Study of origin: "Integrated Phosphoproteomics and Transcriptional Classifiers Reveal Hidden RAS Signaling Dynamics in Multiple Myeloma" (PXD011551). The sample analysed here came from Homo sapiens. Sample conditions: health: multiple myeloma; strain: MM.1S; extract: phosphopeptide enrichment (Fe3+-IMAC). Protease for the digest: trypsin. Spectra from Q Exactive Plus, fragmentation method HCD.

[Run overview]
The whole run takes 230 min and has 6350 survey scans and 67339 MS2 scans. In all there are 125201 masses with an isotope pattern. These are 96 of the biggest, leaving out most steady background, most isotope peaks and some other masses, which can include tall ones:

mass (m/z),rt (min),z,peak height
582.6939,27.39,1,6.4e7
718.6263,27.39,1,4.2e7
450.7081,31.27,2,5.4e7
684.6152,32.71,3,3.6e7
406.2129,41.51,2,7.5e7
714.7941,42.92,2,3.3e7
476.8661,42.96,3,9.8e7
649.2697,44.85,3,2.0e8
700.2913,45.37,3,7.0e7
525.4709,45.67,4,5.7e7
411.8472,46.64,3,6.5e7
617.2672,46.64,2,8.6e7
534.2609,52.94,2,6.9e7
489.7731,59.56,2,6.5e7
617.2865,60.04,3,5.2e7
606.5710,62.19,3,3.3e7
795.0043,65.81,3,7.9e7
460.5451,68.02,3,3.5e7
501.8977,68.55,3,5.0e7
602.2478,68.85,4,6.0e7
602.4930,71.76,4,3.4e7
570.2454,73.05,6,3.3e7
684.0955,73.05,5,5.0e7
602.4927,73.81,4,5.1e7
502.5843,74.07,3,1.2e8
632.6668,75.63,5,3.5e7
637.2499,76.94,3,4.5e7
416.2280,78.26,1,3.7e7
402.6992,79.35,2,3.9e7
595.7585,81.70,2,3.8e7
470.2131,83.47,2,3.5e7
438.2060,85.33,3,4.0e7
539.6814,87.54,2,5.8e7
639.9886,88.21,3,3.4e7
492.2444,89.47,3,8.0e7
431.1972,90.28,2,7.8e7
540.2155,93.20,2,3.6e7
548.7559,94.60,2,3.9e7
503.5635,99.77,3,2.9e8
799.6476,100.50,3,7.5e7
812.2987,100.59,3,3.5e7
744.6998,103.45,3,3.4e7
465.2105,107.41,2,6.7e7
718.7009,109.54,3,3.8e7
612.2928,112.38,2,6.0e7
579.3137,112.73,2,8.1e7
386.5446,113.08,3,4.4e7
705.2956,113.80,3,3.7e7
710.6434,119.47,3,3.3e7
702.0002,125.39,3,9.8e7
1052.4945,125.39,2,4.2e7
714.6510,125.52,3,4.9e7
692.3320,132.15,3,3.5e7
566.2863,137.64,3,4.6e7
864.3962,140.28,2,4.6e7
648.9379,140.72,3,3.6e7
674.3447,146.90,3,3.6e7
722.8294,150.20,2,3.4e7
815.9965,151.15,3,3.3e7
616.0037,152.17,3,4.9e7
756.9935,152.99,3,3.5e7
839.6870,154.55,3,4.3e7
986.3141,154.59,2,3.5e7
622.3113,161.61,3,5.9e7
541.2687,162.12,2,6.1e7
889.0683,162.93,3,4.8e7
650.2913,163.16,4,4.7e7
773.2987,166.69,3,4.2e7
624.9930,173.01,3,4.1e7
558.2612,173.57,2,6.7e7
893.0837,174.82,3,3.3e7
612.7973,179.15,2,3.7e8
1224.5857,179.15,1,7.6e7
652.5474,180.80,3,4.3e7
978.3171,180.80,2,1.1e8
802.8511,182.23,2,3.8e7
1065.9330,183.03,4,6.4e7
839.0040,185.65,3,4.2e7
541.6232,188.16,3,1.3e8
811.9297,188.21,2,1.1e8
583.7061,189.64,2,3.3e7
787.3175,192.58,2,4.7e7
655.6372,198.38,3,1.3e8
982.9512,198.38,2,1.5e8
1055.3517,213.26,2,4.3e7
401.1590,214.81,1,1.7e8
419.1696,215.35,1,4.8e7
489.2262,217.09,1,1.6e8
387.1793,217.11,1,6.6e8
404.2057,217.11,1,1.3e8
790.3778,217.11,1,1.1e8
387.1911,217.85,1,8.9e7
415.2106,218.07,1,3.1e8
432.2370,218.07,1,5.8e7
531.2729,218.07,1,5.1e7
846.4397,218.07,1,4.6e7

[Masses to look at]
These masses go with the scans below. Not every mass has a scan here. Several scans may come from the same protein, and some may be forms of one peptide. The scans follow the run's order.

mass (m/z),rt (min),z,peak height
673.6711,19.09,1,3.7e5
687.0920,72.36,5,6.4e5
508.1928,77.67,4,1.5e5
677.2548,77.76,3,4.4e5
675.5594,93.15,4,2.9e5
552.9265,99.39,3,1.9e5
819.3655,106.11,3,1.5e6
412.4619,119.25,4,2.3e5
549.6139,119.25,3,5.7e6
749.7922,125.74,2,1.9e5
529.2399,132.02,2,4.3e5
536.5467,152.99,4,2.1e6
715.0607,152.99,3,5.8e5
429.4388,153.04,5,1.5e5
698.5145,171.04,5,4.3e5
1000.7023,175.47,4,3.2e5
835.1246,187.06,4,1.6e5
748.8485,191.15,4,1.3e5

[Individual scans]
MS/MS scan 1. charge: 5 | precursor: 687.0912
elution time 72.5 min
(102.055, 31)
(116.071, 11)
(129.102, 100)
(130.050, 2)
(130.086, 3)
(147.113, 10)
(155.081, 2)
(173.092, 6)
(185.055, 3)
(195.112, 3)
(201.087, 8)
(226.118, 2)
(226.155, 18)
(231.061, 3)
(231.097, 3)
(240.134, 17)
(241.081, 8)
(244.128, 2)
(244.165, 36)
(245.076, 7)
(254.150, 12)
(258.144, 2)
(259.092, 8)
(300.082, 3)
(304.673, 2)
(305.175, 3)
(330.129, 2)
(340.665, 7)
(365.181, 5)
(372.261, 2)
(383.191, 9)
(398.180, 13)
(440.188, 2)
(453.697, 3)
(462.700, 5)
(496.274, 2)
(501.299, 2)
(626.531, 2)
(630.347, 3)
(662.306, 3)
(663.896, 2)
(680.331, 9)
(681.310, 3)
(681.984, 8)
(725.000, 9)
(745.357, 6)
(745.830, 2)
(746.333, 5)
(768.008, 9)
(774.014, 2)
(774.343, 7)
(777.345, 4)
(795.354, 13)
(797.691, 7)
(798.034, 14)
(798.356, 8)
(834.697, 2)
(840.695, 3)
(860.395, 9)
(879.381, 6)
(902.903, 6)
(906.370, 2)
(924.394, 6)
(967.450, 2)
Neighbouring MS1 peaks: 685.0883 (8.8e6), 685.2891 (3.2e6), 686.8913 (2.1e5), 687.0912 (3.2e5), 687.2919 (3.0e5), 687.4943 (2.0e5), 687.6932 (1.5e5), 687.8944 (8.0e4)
Proposed peptide: KS[+79.9663]DLFQDDLY[+79.9663]PDTAGPEAALEAEEWFEGK
Conf.: 0.25
Lower-ranked matches: KS[+79.9663]DLFQDDLYPDT[+79.9663]AGPEAALEAEEWFEGK, probability 0.20; KSDLFQDDLY[+79.9663]PDT[+79.9663]AGPEAALEAEEWFEGK, probability 0.10; something else, probability 0.45
From: Coronin-1C (CORO1C, Q9ULV4), if the peptide is right
Labelled peaks for the first candidate: y1-NH3 (130.09) | y1 (147.11) | y6^2 (398.18) | y7-H2O^2 (453.70) | y7^2 (462.70) | y12-H2O^2 (681.31) | y13-H2O^2 (745.83) | y6-H2O (777.35) | y6 (795.35) | y7 (924.39)

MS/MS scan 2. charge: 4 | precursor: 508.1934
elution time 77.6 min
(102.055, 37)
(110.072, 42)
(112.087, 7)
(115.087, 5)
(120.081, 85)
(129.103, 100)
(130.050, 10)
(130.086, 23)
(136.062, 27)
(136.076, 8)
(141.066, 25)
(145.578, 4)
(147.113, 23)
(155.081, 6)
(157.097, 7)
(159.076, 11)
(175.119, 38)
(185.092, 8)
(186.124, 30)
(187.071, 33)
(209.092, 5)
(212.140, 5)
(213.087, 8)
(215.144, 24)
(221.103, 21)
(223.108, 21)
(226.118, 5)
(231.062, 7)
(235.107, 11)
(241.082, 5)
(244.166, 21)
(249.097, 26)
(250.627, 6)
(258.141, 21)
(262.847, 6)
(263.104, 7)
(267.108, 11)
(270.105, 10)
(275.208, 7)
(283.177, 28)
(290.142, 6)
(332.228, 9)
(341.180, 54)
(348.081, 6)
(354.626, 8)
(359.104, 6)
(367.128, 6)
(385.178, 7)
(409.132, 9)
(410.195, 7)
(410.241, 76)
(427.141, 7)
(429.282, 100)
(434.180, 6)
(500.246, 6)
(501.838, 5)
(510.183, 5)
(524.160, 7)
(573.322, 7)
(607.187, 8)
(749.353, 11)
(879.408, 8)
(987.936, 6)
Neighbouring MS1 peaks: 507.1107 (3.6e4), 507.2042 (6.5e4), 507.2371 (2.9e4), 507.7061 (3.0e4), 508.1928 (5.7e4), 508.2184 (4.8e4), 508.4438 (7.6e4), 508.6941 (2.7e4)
Proposed peptide: EHC[+57.0215]DT[+79.9663]EGEADDFDPGKK
Conf.: 0.90
From: Bromodomain-containing protein 9 (BRD9, Q9H8M2)
Labelled peaks: a1 (102.06) | H immonium (110.07) | F immonium (120.08) | y1-H2O (129.10) | y1-NH3 (130.09) | y1 (147.11) | y4^2 (215.14) | b2-H2O (249.10) | b2 (267.11) | y2 (275.21) | internal PGK (283.18) | y3 (332.23) | b3-H2O (409.13) | b3 (427.14) | y4 (429.28) | b4-H2O (524.16)

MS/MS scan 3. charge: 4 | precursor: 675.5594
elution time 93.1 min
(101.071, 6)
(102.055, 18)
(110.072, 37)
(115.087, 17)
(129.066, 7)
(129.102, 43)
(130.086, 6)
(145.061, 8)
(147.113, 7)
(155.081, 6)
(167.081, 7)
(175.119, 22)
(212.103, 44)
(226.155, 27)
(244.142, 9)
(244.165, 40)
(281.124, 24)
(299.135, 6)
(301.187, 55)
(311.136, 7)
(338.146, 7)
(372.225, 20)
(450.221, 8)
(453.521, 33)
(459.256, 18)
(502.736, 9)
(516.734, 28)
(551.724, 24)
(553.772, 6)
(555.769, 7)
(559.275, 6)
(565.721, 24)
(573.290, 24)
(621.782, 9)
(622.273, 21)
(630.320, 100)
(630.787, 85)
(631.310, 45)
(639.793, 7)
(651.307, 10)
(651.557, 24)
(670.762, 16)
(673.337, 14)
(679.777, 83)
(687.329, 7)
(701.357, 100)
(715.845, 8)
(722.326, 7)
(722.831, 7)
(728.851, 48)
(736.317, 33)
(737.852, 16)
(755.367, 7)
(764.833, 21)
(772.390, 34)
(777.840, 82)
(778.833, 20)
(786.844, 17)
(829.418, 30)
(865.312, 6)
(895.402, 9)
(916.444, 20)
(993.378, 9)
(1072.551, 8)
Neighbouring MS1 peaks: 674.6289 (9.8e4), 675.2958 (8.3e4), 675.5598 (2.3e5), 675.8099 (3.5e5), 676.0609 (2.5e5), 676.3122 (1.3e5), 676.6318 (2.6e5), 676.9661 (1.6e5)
Proposed peptide: SRS[+79.9663]HTSEGAHLDITPNSGAAGNSAGPK
Conf.: 0.55
Lower-ranked matches: SRSHT[+79.9663]SEGAHLDITPNSGAAGNSAGPK, probability 0.20; SRSHTS[+79.9663]EGAHLDITPNSGAAGNSAGPK, probability 0.20; S[+79.9663]RSHTSEGAHLDITPNSGAAGNSAGPK, probability 0.10
From: Protein NDRG1 (NDRG1, Q92597)
Labelled peaks for the first candidate: internal GA-CO (101.07) | E immonium (102.06) | H immonium (110.07) | internal GA (129.07) | y1-H2O (129.10) | y1-NH3 (130.09) | internal SG (145.06) | y1 (147.11) | internal GP (155.08) | internal PN (212.10) | y2-H2O (226.16) | b2 (244.14) | y2 (244.17) | internal PNS-H2O (281.12) | internal PNS (299.14) | y3 (301.19) | y4 (372.23) | b4-H3PO4 (450.22) | b12^3 (453.52) | y5 (459.26) | b10-H3PO4^2 (516.73) | y13-NH3^2 (555.77) | b10^2 (565.72) | y7 (630.32) | b12-H3PO4^2 (630.79) | b12^2 (679.78) | b13-H3PO4^2 (687.33) | y8 (701.36) | y16^2 (728.85) | b13^2 (736.32) | b14-H3PO4^2 (737.85) | y9-NH3 (755.37) | y9 (772.39) | b14-H2O^2 (777.84) | b14^2 (786.84) | y10 (829.42) | b7 (865.31) | b9-H3PO4 (895.40) | y11 (916.44) | b9 (993.38)

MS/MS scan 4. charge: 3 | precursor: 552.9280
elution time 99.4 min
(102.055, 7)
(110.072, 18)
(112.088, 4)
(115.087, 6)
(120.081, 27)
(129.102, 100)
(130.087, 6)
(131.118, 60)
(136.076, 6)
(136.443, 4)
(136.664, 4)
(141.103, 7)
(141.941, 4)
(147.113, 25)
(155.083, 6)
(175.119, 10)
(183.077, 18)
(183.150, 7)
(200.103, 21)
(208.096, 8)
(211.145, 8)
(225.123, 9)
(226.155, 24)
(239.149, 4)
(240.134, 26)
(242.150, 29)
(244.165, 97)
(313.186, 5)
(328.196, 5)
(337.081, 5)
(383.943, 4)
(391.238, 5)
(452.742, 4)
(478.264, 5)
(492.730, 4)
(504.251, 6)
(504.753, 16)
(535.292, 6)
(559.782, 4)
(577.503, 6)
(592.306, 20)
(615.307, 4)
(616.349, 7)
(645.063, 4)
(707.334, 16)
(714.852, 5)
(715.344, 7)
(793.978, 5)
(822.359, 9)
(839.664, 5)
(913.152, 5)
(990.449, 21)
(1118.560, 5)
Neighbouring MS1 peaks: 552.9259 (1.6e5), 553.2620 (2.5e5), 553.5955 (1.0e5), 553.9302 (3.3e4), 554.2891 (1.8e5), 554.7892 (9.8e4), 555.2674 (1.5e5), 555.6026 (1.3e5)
Proposed peptide: LQAQKS[+79.9663]VDDGGSFPK
Conf.: 0.99
From: Muscarinic acetylcholine receptor M3 (CHRM3, P20309)
Labelled peaks: F immonium (120.08) | y1-H2O (129.10) | y1-NH3 (130.09) | y1 (147.11) | b2-NH3 (225.12) | y2-H2O (226.16) | b2 (242.15) | y2 (244.17) | b3 (313.19) | internal AQK (328.20) | y3 (391.24) | y4 (478.26) | y5 (535.29) | y11-H3PO4^2 (559.78) | y6 (592.31) | y7 (707.33) | y8 (822.36) | y10-H3PO4 (990.45) | y11-H3PO4 (1118.56)

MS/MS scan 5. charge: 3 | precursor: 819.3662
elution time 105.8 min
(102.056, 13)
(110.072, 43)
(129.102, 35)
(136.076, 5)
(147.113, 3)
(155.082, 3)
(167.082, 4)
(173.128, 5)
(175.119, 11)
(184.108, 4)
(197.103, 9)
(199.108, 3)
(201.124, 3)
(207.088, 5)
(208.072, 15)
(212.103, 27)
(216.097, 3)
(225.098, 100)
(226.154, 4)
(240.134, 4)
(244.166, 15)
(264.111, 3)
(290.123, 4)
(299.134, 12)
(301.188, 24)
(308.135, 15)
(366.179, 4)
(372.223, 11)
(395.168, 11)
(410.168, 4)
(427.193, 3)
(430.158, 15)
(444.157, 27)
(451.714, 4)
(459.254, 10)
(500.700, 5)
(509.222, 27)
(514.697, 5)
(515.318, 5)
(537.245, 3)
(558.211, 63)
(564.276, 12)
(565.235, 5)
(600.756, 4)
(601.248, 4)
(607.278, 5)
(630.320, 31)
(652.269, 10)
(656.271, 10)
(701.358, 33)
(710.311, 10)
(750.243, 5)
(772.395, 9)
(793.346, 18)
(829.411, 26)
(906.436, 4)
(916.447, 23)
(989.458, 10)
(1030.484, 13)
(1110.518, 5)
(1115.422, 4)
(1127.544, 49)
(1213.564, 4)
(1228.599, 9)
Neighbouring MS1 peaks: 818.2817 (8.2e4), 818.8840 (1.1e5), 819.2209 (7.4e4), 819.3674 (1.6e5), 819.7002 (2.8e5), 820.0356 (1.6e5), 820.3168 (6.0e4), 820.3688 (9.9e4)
Proposed peptide: SHTS[+79.9663]EGAHLDITPNSGAAGNSAGPK
Conf.: 0.50
Lower-ranked matches: SHT[+79.9663]SEGAHLDITPNSGAAGNSAGPK, probability 0.45
From: Protein NDRG1 (NDRG1, Q92597)
Labelled peaks for the first candidate: E immonium (102.06) | H immonium (110.07) | y1-H2O (129.10) | y1 (147.11) | internal GP (155.08) | internal PN-CO (184.11) | a2 (197.10) | internal TP (199.11) | b2-H2O (207.09) | internal PN (212.10) | internal SGA (216.10) | b2 (225.10) | y2-H2O (226.15) | y2 (244.17) | internal PNS (299.13) | y3 (301.19) | b3-H2O (308.14) | internal HLD (366.18) | y4 (372.22) | b4-H3PO4 (395.17) | internal PNSGA (427.19) | b8^2 (444.16) | b9-H3PO4^2 (451.71) | y5 (459.25) | b9^2 (500.70) | b10-H3PO4^2 (509.22) | b10^2 (558.21) | y13^2 (564.28) | y7 (630.32) | b7-H3PO4 (652.27) | b12-H2O^2 (656.27) | y8 (701.36) | b7 (750.24) | y9 (772.40) | y10 (829.41) | y11 (916.45) | y12 (1030.48) | y13-NH3 (1110.52) | b10 (1115.42) | y13 (1127.54) | y14 (1228.60)

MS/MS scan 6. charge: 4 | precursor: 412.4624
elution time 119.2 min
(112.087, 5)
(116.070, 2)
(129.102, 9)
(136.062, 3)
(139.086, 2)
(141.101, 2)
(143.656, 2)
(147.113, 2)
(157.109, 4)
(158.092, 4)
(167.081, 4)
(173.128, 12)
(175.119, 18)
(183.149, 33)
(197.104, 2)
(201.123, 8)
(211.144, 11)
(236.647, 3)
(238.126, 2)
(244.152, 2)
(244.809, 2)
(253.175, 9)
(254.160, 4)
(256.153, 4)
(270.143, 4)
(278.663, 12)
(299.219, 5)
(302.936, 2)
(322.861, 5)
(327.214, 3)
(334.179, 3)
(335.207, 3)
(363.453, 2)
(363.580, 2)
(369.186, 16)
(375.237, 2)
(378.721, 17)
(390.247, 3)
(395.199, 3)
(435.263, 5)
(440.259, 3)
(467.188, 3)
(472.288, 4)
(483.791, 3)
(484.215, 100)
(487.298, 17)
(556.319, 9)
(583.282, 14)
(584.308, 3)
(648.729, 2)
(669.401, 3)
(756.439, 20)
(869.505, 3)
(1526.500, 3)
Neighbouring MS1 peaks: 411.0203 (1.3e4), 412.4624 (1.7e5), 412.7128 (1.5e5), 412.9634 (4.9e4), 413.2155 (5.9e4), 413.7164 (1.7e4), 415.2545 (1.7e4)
Proposed peptide: RPDDVPLSLS[+79.9663]PSKR
Conf.: 0.99
From: Leucine-rich repeat and WD repeat-containing protein 1 (LRWD1, Q9UFC0)
Labelled peaks: R-NH3 immonium (112.09) | y1-H2O (157.11) | y1-NH3 (158.09) | internal LS-CO (173.13) | y1 (175.12) | internal PL-CO (183.15) | internal LS (201.12) | internal PL (211.14) | y4^2 (244.15) | b2 (254.16) | y5-H3PO4^2 (278.66) | y6-H3PO4^2 (335.21) | b3 (369.19) | y7-H3PO4^2 (378.72) | y3 (390.25) | y8-H3PO4^2 (435.26) | b4-NH3 (467.19) | y9-H3PO4^2 (483.79) | b4 (484.22) | y4 (487.30) | y5-H3PO4 (556.32) | b5 (583.28) | y6-H3PO4 (669.40) | y7-H3PO4 (756.44) | y8-H3PO4 (869.51)

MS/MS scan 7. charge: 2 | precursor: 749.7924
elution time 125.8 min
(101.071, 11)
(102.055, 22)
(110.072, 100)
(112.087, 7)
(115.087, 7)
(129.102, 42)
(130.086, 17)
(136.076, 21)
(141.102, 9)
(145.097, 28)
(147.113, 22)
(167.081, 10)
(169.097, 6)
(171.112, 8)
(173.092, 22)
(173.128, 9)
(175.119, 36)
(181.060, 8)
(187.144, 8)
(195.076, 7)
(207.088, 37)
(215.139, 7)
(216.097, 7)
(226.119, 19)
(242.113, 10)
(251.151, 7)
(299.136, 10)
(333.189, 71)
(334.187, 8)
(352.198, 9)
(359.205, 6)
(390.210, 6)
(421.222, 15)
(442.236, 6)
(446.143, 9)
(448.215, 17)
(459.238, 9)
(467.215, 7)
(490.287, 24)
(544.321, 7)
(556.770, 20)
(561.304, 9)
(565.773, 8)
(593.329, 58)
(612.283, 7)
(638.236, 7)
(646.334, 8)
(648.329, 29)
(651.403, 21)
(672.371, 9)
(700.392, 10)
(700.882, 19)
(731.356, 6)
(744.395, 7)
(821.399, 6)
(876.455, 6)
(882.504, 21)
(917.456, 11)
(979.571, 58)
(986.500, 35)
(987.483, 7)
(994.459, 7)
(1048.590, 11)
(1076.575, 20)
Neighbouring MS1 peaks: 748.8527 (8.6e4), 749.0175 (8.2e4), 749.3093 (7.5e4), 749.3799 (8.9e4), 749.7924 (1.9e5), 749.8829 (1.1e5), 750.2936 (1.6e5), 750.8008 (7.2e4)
Proposed peptide: TAS[+79.9663]GSS[+79.9663]VTSLDGTR
Conf.: 0.50
Lower-ranked matches: TAS[+79.9663]GSSVT[+79.9663]SLDGTR, probability 0.20; TASGS[+79.9663]S[+79.9663]VTSLDGTR, probability 0.15; TASGS[+79.9663]SVT[+79.9663]SLDGTR, probability 0.10
From: Protein NDRG1 (NDRG1, Q92597)
Labelled peaks for the first candidate: R-NH3 immonium (112.09) | a2 (145.10) | b2 (173.09) | y1 (175.12) | b3-H3PO4 (242.11) | b4-H3PO4 (299.14) | y3 (333.19) | y4 (448.22) | y9-H3PO4^2 (459.24) | y5 (561.30) | y6 (648.33)

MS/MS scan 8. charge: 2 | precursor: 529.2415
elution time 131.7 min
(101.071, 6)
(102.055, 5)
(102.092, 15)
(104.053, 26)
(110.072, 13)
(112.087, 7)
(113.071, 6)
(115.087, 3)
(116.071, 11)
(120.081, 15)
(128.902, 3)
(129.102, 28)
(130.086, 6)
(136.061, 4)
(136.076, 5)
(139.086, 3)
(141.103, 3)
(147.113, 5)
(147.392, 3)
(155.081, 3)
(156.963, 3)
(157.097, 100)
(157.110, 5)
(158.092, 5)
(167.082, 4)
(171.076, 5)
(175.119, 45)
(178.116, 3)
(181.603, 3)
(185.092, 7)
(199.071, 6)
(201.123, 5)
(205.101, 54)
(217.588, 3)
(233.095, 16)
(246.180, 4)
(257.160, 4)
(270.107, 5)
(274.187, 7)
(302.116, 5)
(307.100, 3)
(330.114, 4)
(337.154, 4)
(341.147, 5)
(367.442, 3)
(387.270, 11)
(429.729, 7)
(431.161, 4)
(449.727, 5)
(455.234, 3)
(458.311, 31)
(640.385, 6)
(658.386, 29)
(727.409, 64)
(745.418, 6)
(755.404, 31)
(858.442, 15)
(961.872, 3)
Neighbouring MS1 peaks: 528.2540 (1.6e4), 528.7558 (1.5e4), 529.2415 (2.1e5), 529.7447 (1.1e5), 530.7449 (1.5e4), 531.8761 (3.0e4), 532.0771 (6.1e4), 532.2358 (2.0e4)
Proposed peptide: TMS[+79.9663]EAALVR
Conf.: 0.99
From: Ras association domain-containing protein 6 (RASSF6, Q6ZTQ3)
Labelled peaks: E immonium (102.06) | M immonium (104.05) | R-NH3 immonium (112.09) | y1-H2O (157.11) | y1-NH3 (158.09) | y1 (175.12) | a2 (205.10) | b2 (233.10) | y2-NH3 (257.16) | y2 (274.19) | b3-H3PO4 (302.12) | y3 (387.27) | y8-H3PO4^2 (429.73) | b4-H3PO4 (431.16) | y4 (458.31) | y6-H2O (640.39) | y6 (658.39) | y7-H3PO4 (727.41) | y8-H3PO4 (858.44)

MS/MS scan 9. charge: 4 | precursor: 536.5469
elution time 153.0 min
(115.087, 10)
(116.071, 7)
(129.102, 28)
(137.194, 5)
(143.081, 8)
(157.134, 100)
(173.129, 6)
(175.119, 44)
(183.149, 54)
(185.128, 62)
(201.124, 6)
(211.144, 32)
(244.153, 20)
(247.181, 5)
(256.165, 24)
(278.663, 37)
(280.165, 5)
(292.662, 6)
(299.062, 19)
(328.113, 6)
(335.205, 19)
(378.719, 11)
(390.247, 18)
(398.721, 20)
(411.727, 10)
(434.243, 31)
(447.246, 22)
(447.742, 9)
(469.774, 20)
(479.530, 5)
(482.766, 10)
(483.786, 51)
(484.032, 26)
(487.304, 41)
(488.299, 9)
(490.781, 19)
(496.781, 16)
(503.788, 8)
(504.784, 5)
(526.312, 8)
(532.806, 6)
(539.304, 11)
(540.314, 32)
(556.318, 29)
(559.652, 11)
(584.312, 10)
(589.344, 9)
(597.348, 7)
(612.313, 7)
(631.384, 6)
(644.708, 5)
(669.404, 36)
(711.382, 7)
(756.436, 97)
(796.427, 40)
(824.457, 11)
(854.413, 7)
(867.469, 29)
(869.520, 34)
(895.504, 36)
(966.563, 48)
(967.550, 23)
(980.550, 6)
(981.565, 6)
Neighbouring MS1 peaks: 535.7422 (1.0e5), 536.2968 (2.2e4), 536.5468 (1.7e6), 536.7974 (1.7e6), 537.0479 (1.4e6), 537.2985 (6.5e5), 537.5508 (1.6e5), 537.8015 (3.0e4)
Relative to scan 6, this peptide measures about 496.34 Da heavier. Shared peaks include scan 6's y1, y3, y4 and y4^2. Moved by the same mass: that scan's b4 to 980.55 (b9 here).
Proposed peptide: LAALKRPDDVPLSLS[+79.9663]PSKR
Conf.: 0.99
From: Leucine-rich repeat and WD repeat-containing protein 1 (LRWD1, Q9UFC0)
Labelled peaks: internal AA-CO (115.09) | internal AA (143.08) | a2 (157.13) | internal LS-CO (173.13) | y1 (175.12) | internal PL-CO (183.15) | b2 (185.13) | internal LS (201.12) | internal PL (211.14) | y4^2 (244.15) | b3 (256.17) | y5-H3PO4^2 (278.66) | internal PDD (328.11) | y6-H3PO4^2 (335.21) | y7-H3PO4^2 (378.72) | y3 (390.25) | y9-H3PO4^2 (483.79) | y4 (487.30) | b9^2 (490.78) | b10^2 (540.31) | y5-H3PO4 (556.32) | y6-H3PO4 (669.40) | y7-H3PO4 (756.44) | y7 (854.41) | y8-H3PO4 (869.52) | y9-H3PO4 (966.56) | b9 (980.55)

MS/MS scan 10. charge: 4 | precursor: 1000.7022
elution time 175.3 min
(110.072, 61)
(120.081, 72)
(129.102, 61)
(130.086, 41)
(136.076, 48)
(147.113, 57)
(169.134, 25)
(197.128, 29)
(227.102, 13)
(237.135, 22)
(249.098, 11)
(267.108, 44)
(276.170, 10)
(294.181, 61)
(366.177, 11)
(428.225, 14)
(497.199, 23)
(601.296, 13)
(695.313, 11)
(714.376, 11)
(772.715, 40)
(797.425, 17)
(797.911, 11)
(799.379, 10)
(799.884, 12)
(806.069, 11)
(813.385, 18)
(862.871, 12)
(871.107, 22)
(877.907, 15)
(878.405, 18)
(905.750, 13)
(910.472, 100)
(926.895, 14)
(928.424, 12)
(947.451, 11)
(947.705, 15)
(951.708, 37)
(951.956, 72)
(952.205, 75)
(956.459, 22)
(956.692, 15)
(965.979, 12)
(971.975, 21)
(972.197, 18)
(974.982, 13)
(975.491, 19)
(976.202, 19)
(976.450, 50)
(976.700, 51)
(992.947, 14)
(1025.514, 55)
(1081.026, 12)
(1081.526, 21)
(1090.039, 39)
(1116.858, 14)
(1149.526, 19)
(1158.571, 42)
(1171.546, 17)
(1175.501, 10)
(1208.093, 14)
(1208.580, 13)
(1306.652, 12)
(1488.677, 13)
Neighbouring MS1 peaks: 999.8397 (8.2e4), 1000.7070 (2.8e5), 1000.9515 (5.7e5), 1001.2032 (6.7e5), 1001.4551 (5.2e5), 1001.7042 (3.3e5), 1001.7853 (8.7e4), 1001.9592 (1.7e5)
Proposed peptide: [-17.0265]-QDSNRS[+79.9663]EKEAT[+79.9663]PVVHETEPESGSQPRPAVLSGYFK
Conf.: 0.45
Lower-ranked matches: [-17.0265]-QDS[+79.9663]NRSEKEAT[+79.9663]PVVHETEPESGSQPRPAVLSGYFK, probability 0.30; [-17.0265]-QDS[+79.9663]NRS[+79.9663]EKEATPVVHETEPESGSQPRPAVLSGYFK, probability 0.15
From: Protein PRRC2C (PRRC2C, Q9Y520)
Labelled peaks for the first candidate: H immonium (110.07) | F immonium (120.08) | y1-H2O (129.10) | y1-NH3 (130.09) | Y immonium (136.08) | y1 (147.11) | internal PV-CO (169.13) | internal PV (197.13) | internal EP (227.10) | internal VH (237.14) | internal HE-H2O (249.10) | internal HE (267.11) | y2-H2O (276.17) | y2 (294.18) | internal VHE (366.18) | internal HETE (497.20) | y5 (601.30) | y6 (714.38) | y21^3 (772.72) | y15^2 (797.43) | y24^3 (871.11) | y17^2 (910.47) | b16-H3PO4^2 (926.90) | y18-H2O^2 (965.98) | y18^2 (974.98) | y18^2 13C (975.49) | precursor-H3PO4^4 (976.20) | precursor-H3PO4^4 13C (976.45) | precursor-H3PO4^4 13C2 (976.70) | y19^2 (1025.51) | y20-H2O^2 (1081.03) | y20-NH3^2 (1081.53) | y20^2 (1090.04) | y21^2 (1158.57) | y22^2 (1208.09)

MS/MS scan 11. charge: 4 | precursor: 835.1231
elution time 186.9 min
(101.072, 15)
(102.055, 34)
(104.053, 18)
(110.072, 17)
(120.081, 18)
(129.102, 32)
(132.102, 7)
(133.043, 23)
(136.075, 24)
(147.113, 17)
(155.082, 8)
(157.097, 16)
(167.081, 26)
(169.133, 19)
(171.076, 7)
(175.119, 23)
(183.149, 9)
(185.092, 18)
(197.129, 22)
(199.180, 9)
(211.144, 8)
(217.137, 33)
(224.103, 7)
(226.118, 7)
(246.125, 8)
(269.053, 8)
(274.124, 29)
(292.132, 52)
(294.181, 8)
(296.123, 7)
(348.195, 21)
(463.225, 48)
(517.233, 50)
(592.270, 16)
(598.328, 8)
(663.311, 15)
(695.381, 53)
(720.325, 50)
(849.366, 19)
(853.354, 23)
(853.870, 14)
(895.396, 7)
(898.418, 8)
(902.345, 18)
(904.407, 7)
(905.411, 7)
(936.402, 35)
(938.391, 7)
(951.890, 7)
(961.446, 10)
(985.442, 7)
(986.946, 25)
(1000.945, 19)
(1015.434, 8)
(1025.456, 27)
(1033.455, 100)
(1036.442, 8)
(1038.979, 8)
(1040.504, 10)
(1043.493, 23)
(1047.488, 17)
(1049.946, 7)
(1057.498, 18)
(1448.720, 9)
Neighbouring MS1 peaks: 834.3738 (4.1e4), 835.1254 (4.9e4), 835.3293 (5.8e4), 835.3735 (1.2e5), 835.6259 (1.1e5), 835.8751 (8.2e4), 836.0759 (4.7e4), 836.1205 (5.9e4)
Proposed peptide: TS[+79.9663]PC[+57.0215]SMISAHSPRPLSC[+57.0215]LELPSEGAEGSGSR
Conf.: 0.75
Lower-ranked matches: T[+79.9663]SPC[+57.0215]SMISAHSPRPLSC[+57.0215]LELPSEGAEGSGSR, probability 0.05; something else, probability 0.20
From: Rho GTPase-activating protein 30 (ARHGAP30, Q7Z6I6)
Labelled peaks for the first candidate: E immonium (102.06) | M immonium (104.05) | H immonium (110.07) | C(cam) immonium (133.04) | b2-H3PO4 (171.08) | y1 (175.12) | b2 (269.05) | y5 (463.23) | y11^2 (517.23) | y6 (592.27) | y7 (663.31) | y8 (720.33) | y9 (849.37) | b16^2 (895.40) | y10 (936.40) | y11-H2O (1015.43) | y11 (1033.46) | b19-H3PO4^2 (1047.49)

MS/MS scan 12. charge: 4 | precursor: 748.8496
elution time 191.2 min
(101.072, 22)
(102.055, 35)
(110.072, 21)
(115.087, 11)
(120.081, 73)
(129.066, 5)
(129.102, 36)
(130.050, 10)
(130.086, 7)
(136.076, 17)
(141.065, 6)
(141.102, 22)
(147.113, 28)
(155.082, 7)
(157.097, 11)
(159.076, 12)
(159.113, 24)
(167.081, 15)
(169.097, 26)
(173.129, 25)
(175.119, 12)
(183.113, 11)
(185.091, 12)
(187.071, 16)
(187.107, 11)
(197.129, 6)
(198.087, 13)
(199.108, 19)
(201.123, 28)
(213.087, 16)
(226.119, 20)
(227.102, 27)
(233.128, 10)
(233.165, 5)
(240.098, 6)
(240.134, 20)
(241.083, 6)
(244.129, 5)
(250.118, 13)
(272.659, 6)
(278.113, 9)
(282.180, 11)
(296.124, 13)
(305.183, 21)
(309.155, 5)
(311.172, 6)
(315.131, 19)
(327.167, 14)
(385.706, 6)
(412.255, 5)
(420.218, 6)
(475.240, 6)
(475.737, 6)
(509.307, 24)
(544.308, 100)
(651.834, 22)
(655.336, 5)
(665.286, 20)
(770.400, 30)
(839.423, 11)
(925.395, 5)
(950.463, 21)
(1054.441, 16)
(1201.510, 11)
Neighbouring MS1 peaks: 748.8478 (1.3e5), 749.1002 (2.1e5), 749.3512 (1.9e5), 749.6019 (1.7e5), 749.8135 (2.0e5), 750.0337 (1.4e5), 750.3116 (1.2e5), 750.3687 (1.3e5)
Proposed peptide: LSVGEQPDVTHDPYEFLQS[+79.9663]PEPAASAK
Conf.: 0.60
Lower-ranked matches: something else, probability 0.40
From: Bromodomain-containing protein 9 (BRD9, Q9H8M2), if the peptide is right
Labelled peaks: Q immonium (101.07) | E immonium (102.06) | H immonium (110.07) | F immonium (120.08) | y1-H2O (129.10) | y1-NH3 (130.09) | Y immonium (136.08) | y1 (147.11) | a2 (173.13) | b2-H2O (183.11) | b2 (201.12) | internal SVG-H2O (226.12) | internal PAA (240.13) | internal SVG (244.13) | y6^2 (272.66) | b3-H2O (282.18) | y3 (305.18) | internal GEQ (315.13) | internal PAAS (327.17) | y8^2 (385.71) | y9-H3PO4^2 (420.22) | y6 (544.31) | y7-H2O (655.34) | internal PDVTHD (665.29) | y8 (770.40) | y9-H3PO4 (839.42)

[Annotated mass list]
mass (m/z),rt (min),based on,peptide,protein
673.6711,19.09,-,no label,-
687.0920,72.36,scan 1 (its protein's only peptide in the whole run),KS[+79.9663]DLFQDDLY[+79.9663]PDTAGPEAALEAEEWFEGK (only a guess),"CORO1C, if the peptide is right (rests on one peptide)"
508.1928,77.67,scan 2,EHC[+57.0215]DT[+79.9663]EGEADDFDPGKK,BRD9
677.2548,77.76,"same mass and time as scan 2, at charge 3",EHC[+57.0215]DT[+79.9663]EGEADDFDPGKK,BRD9
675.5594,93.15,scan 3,SRS[+79.9663]HTSEGAHLDITPNSGAAGNSAGPK (site uncertain),NDRG1
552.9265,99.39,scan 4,LQAQKS[+79.9663]VDDGGSFPK,CHRM3
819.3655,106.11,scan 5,SHTS[+79.9663]EGAHLDITPNSGAAGNSAGPK (site uncertain),NDRG1
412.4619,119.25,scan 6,RPDDVPLSLS[+79.9663]PSKR,LRWD1
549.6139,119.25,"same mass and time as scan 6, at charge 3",RPDDVPLSLS[+79.9663]PSKR,LRWD1
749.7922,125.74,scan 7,TAS[+79.9663]GSS[+79.9663]VTSLDGTR (site uncertain),NDRG1
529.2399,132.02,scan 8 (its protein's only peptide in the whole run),TMS[+79.9663]EAALVR,RASSF6 (rests on one peptide)
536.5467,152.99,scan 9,LAALKRPDDVPLSLS[+79.9663]PSKR,LRWD1
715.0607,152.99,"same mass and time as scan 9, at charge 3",LAALKRPDDVPLSLS[+79.9663]PSKR,LRWD1
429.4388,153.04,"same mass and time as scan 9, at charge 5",LAALKRPDDVPLSLS[+79.9663]PSKR,LRWD1
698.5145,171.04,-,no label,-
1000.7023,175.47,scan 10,[-17.0265]-QDSNRS[+79.9663]EKEAT[+79.9663]PVVHETEPESGSQPRPAVLSGYFK (site uncertain),PRRC2C
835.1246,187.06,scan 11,TS[+79.9663]PC[+57.0215]SMISAHSPRPLSC[+57.0215]LELPSEGAEGSGSR (site uncertain),ARHGAP30
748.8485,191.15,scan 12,LSVGEQPDVTHDPYEFLQS[+79.9663]PEPAASAK (uncertain),"BRD9, if the peptide is right"

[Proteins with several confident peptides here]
- Scans 3, 5 and 7: 3 peptides of Protein NDRG1 (NDRG1, Q92597). These scans cover residues 328-341 and 362-388 of its 394 residues.
- Scans 6 and 9: 2 peptides of Leucine-rich repeat and WD repeat-containing protein 1 (LRWD1, Q9UFC0). These scans cover residues 229-247 of its 647 residues.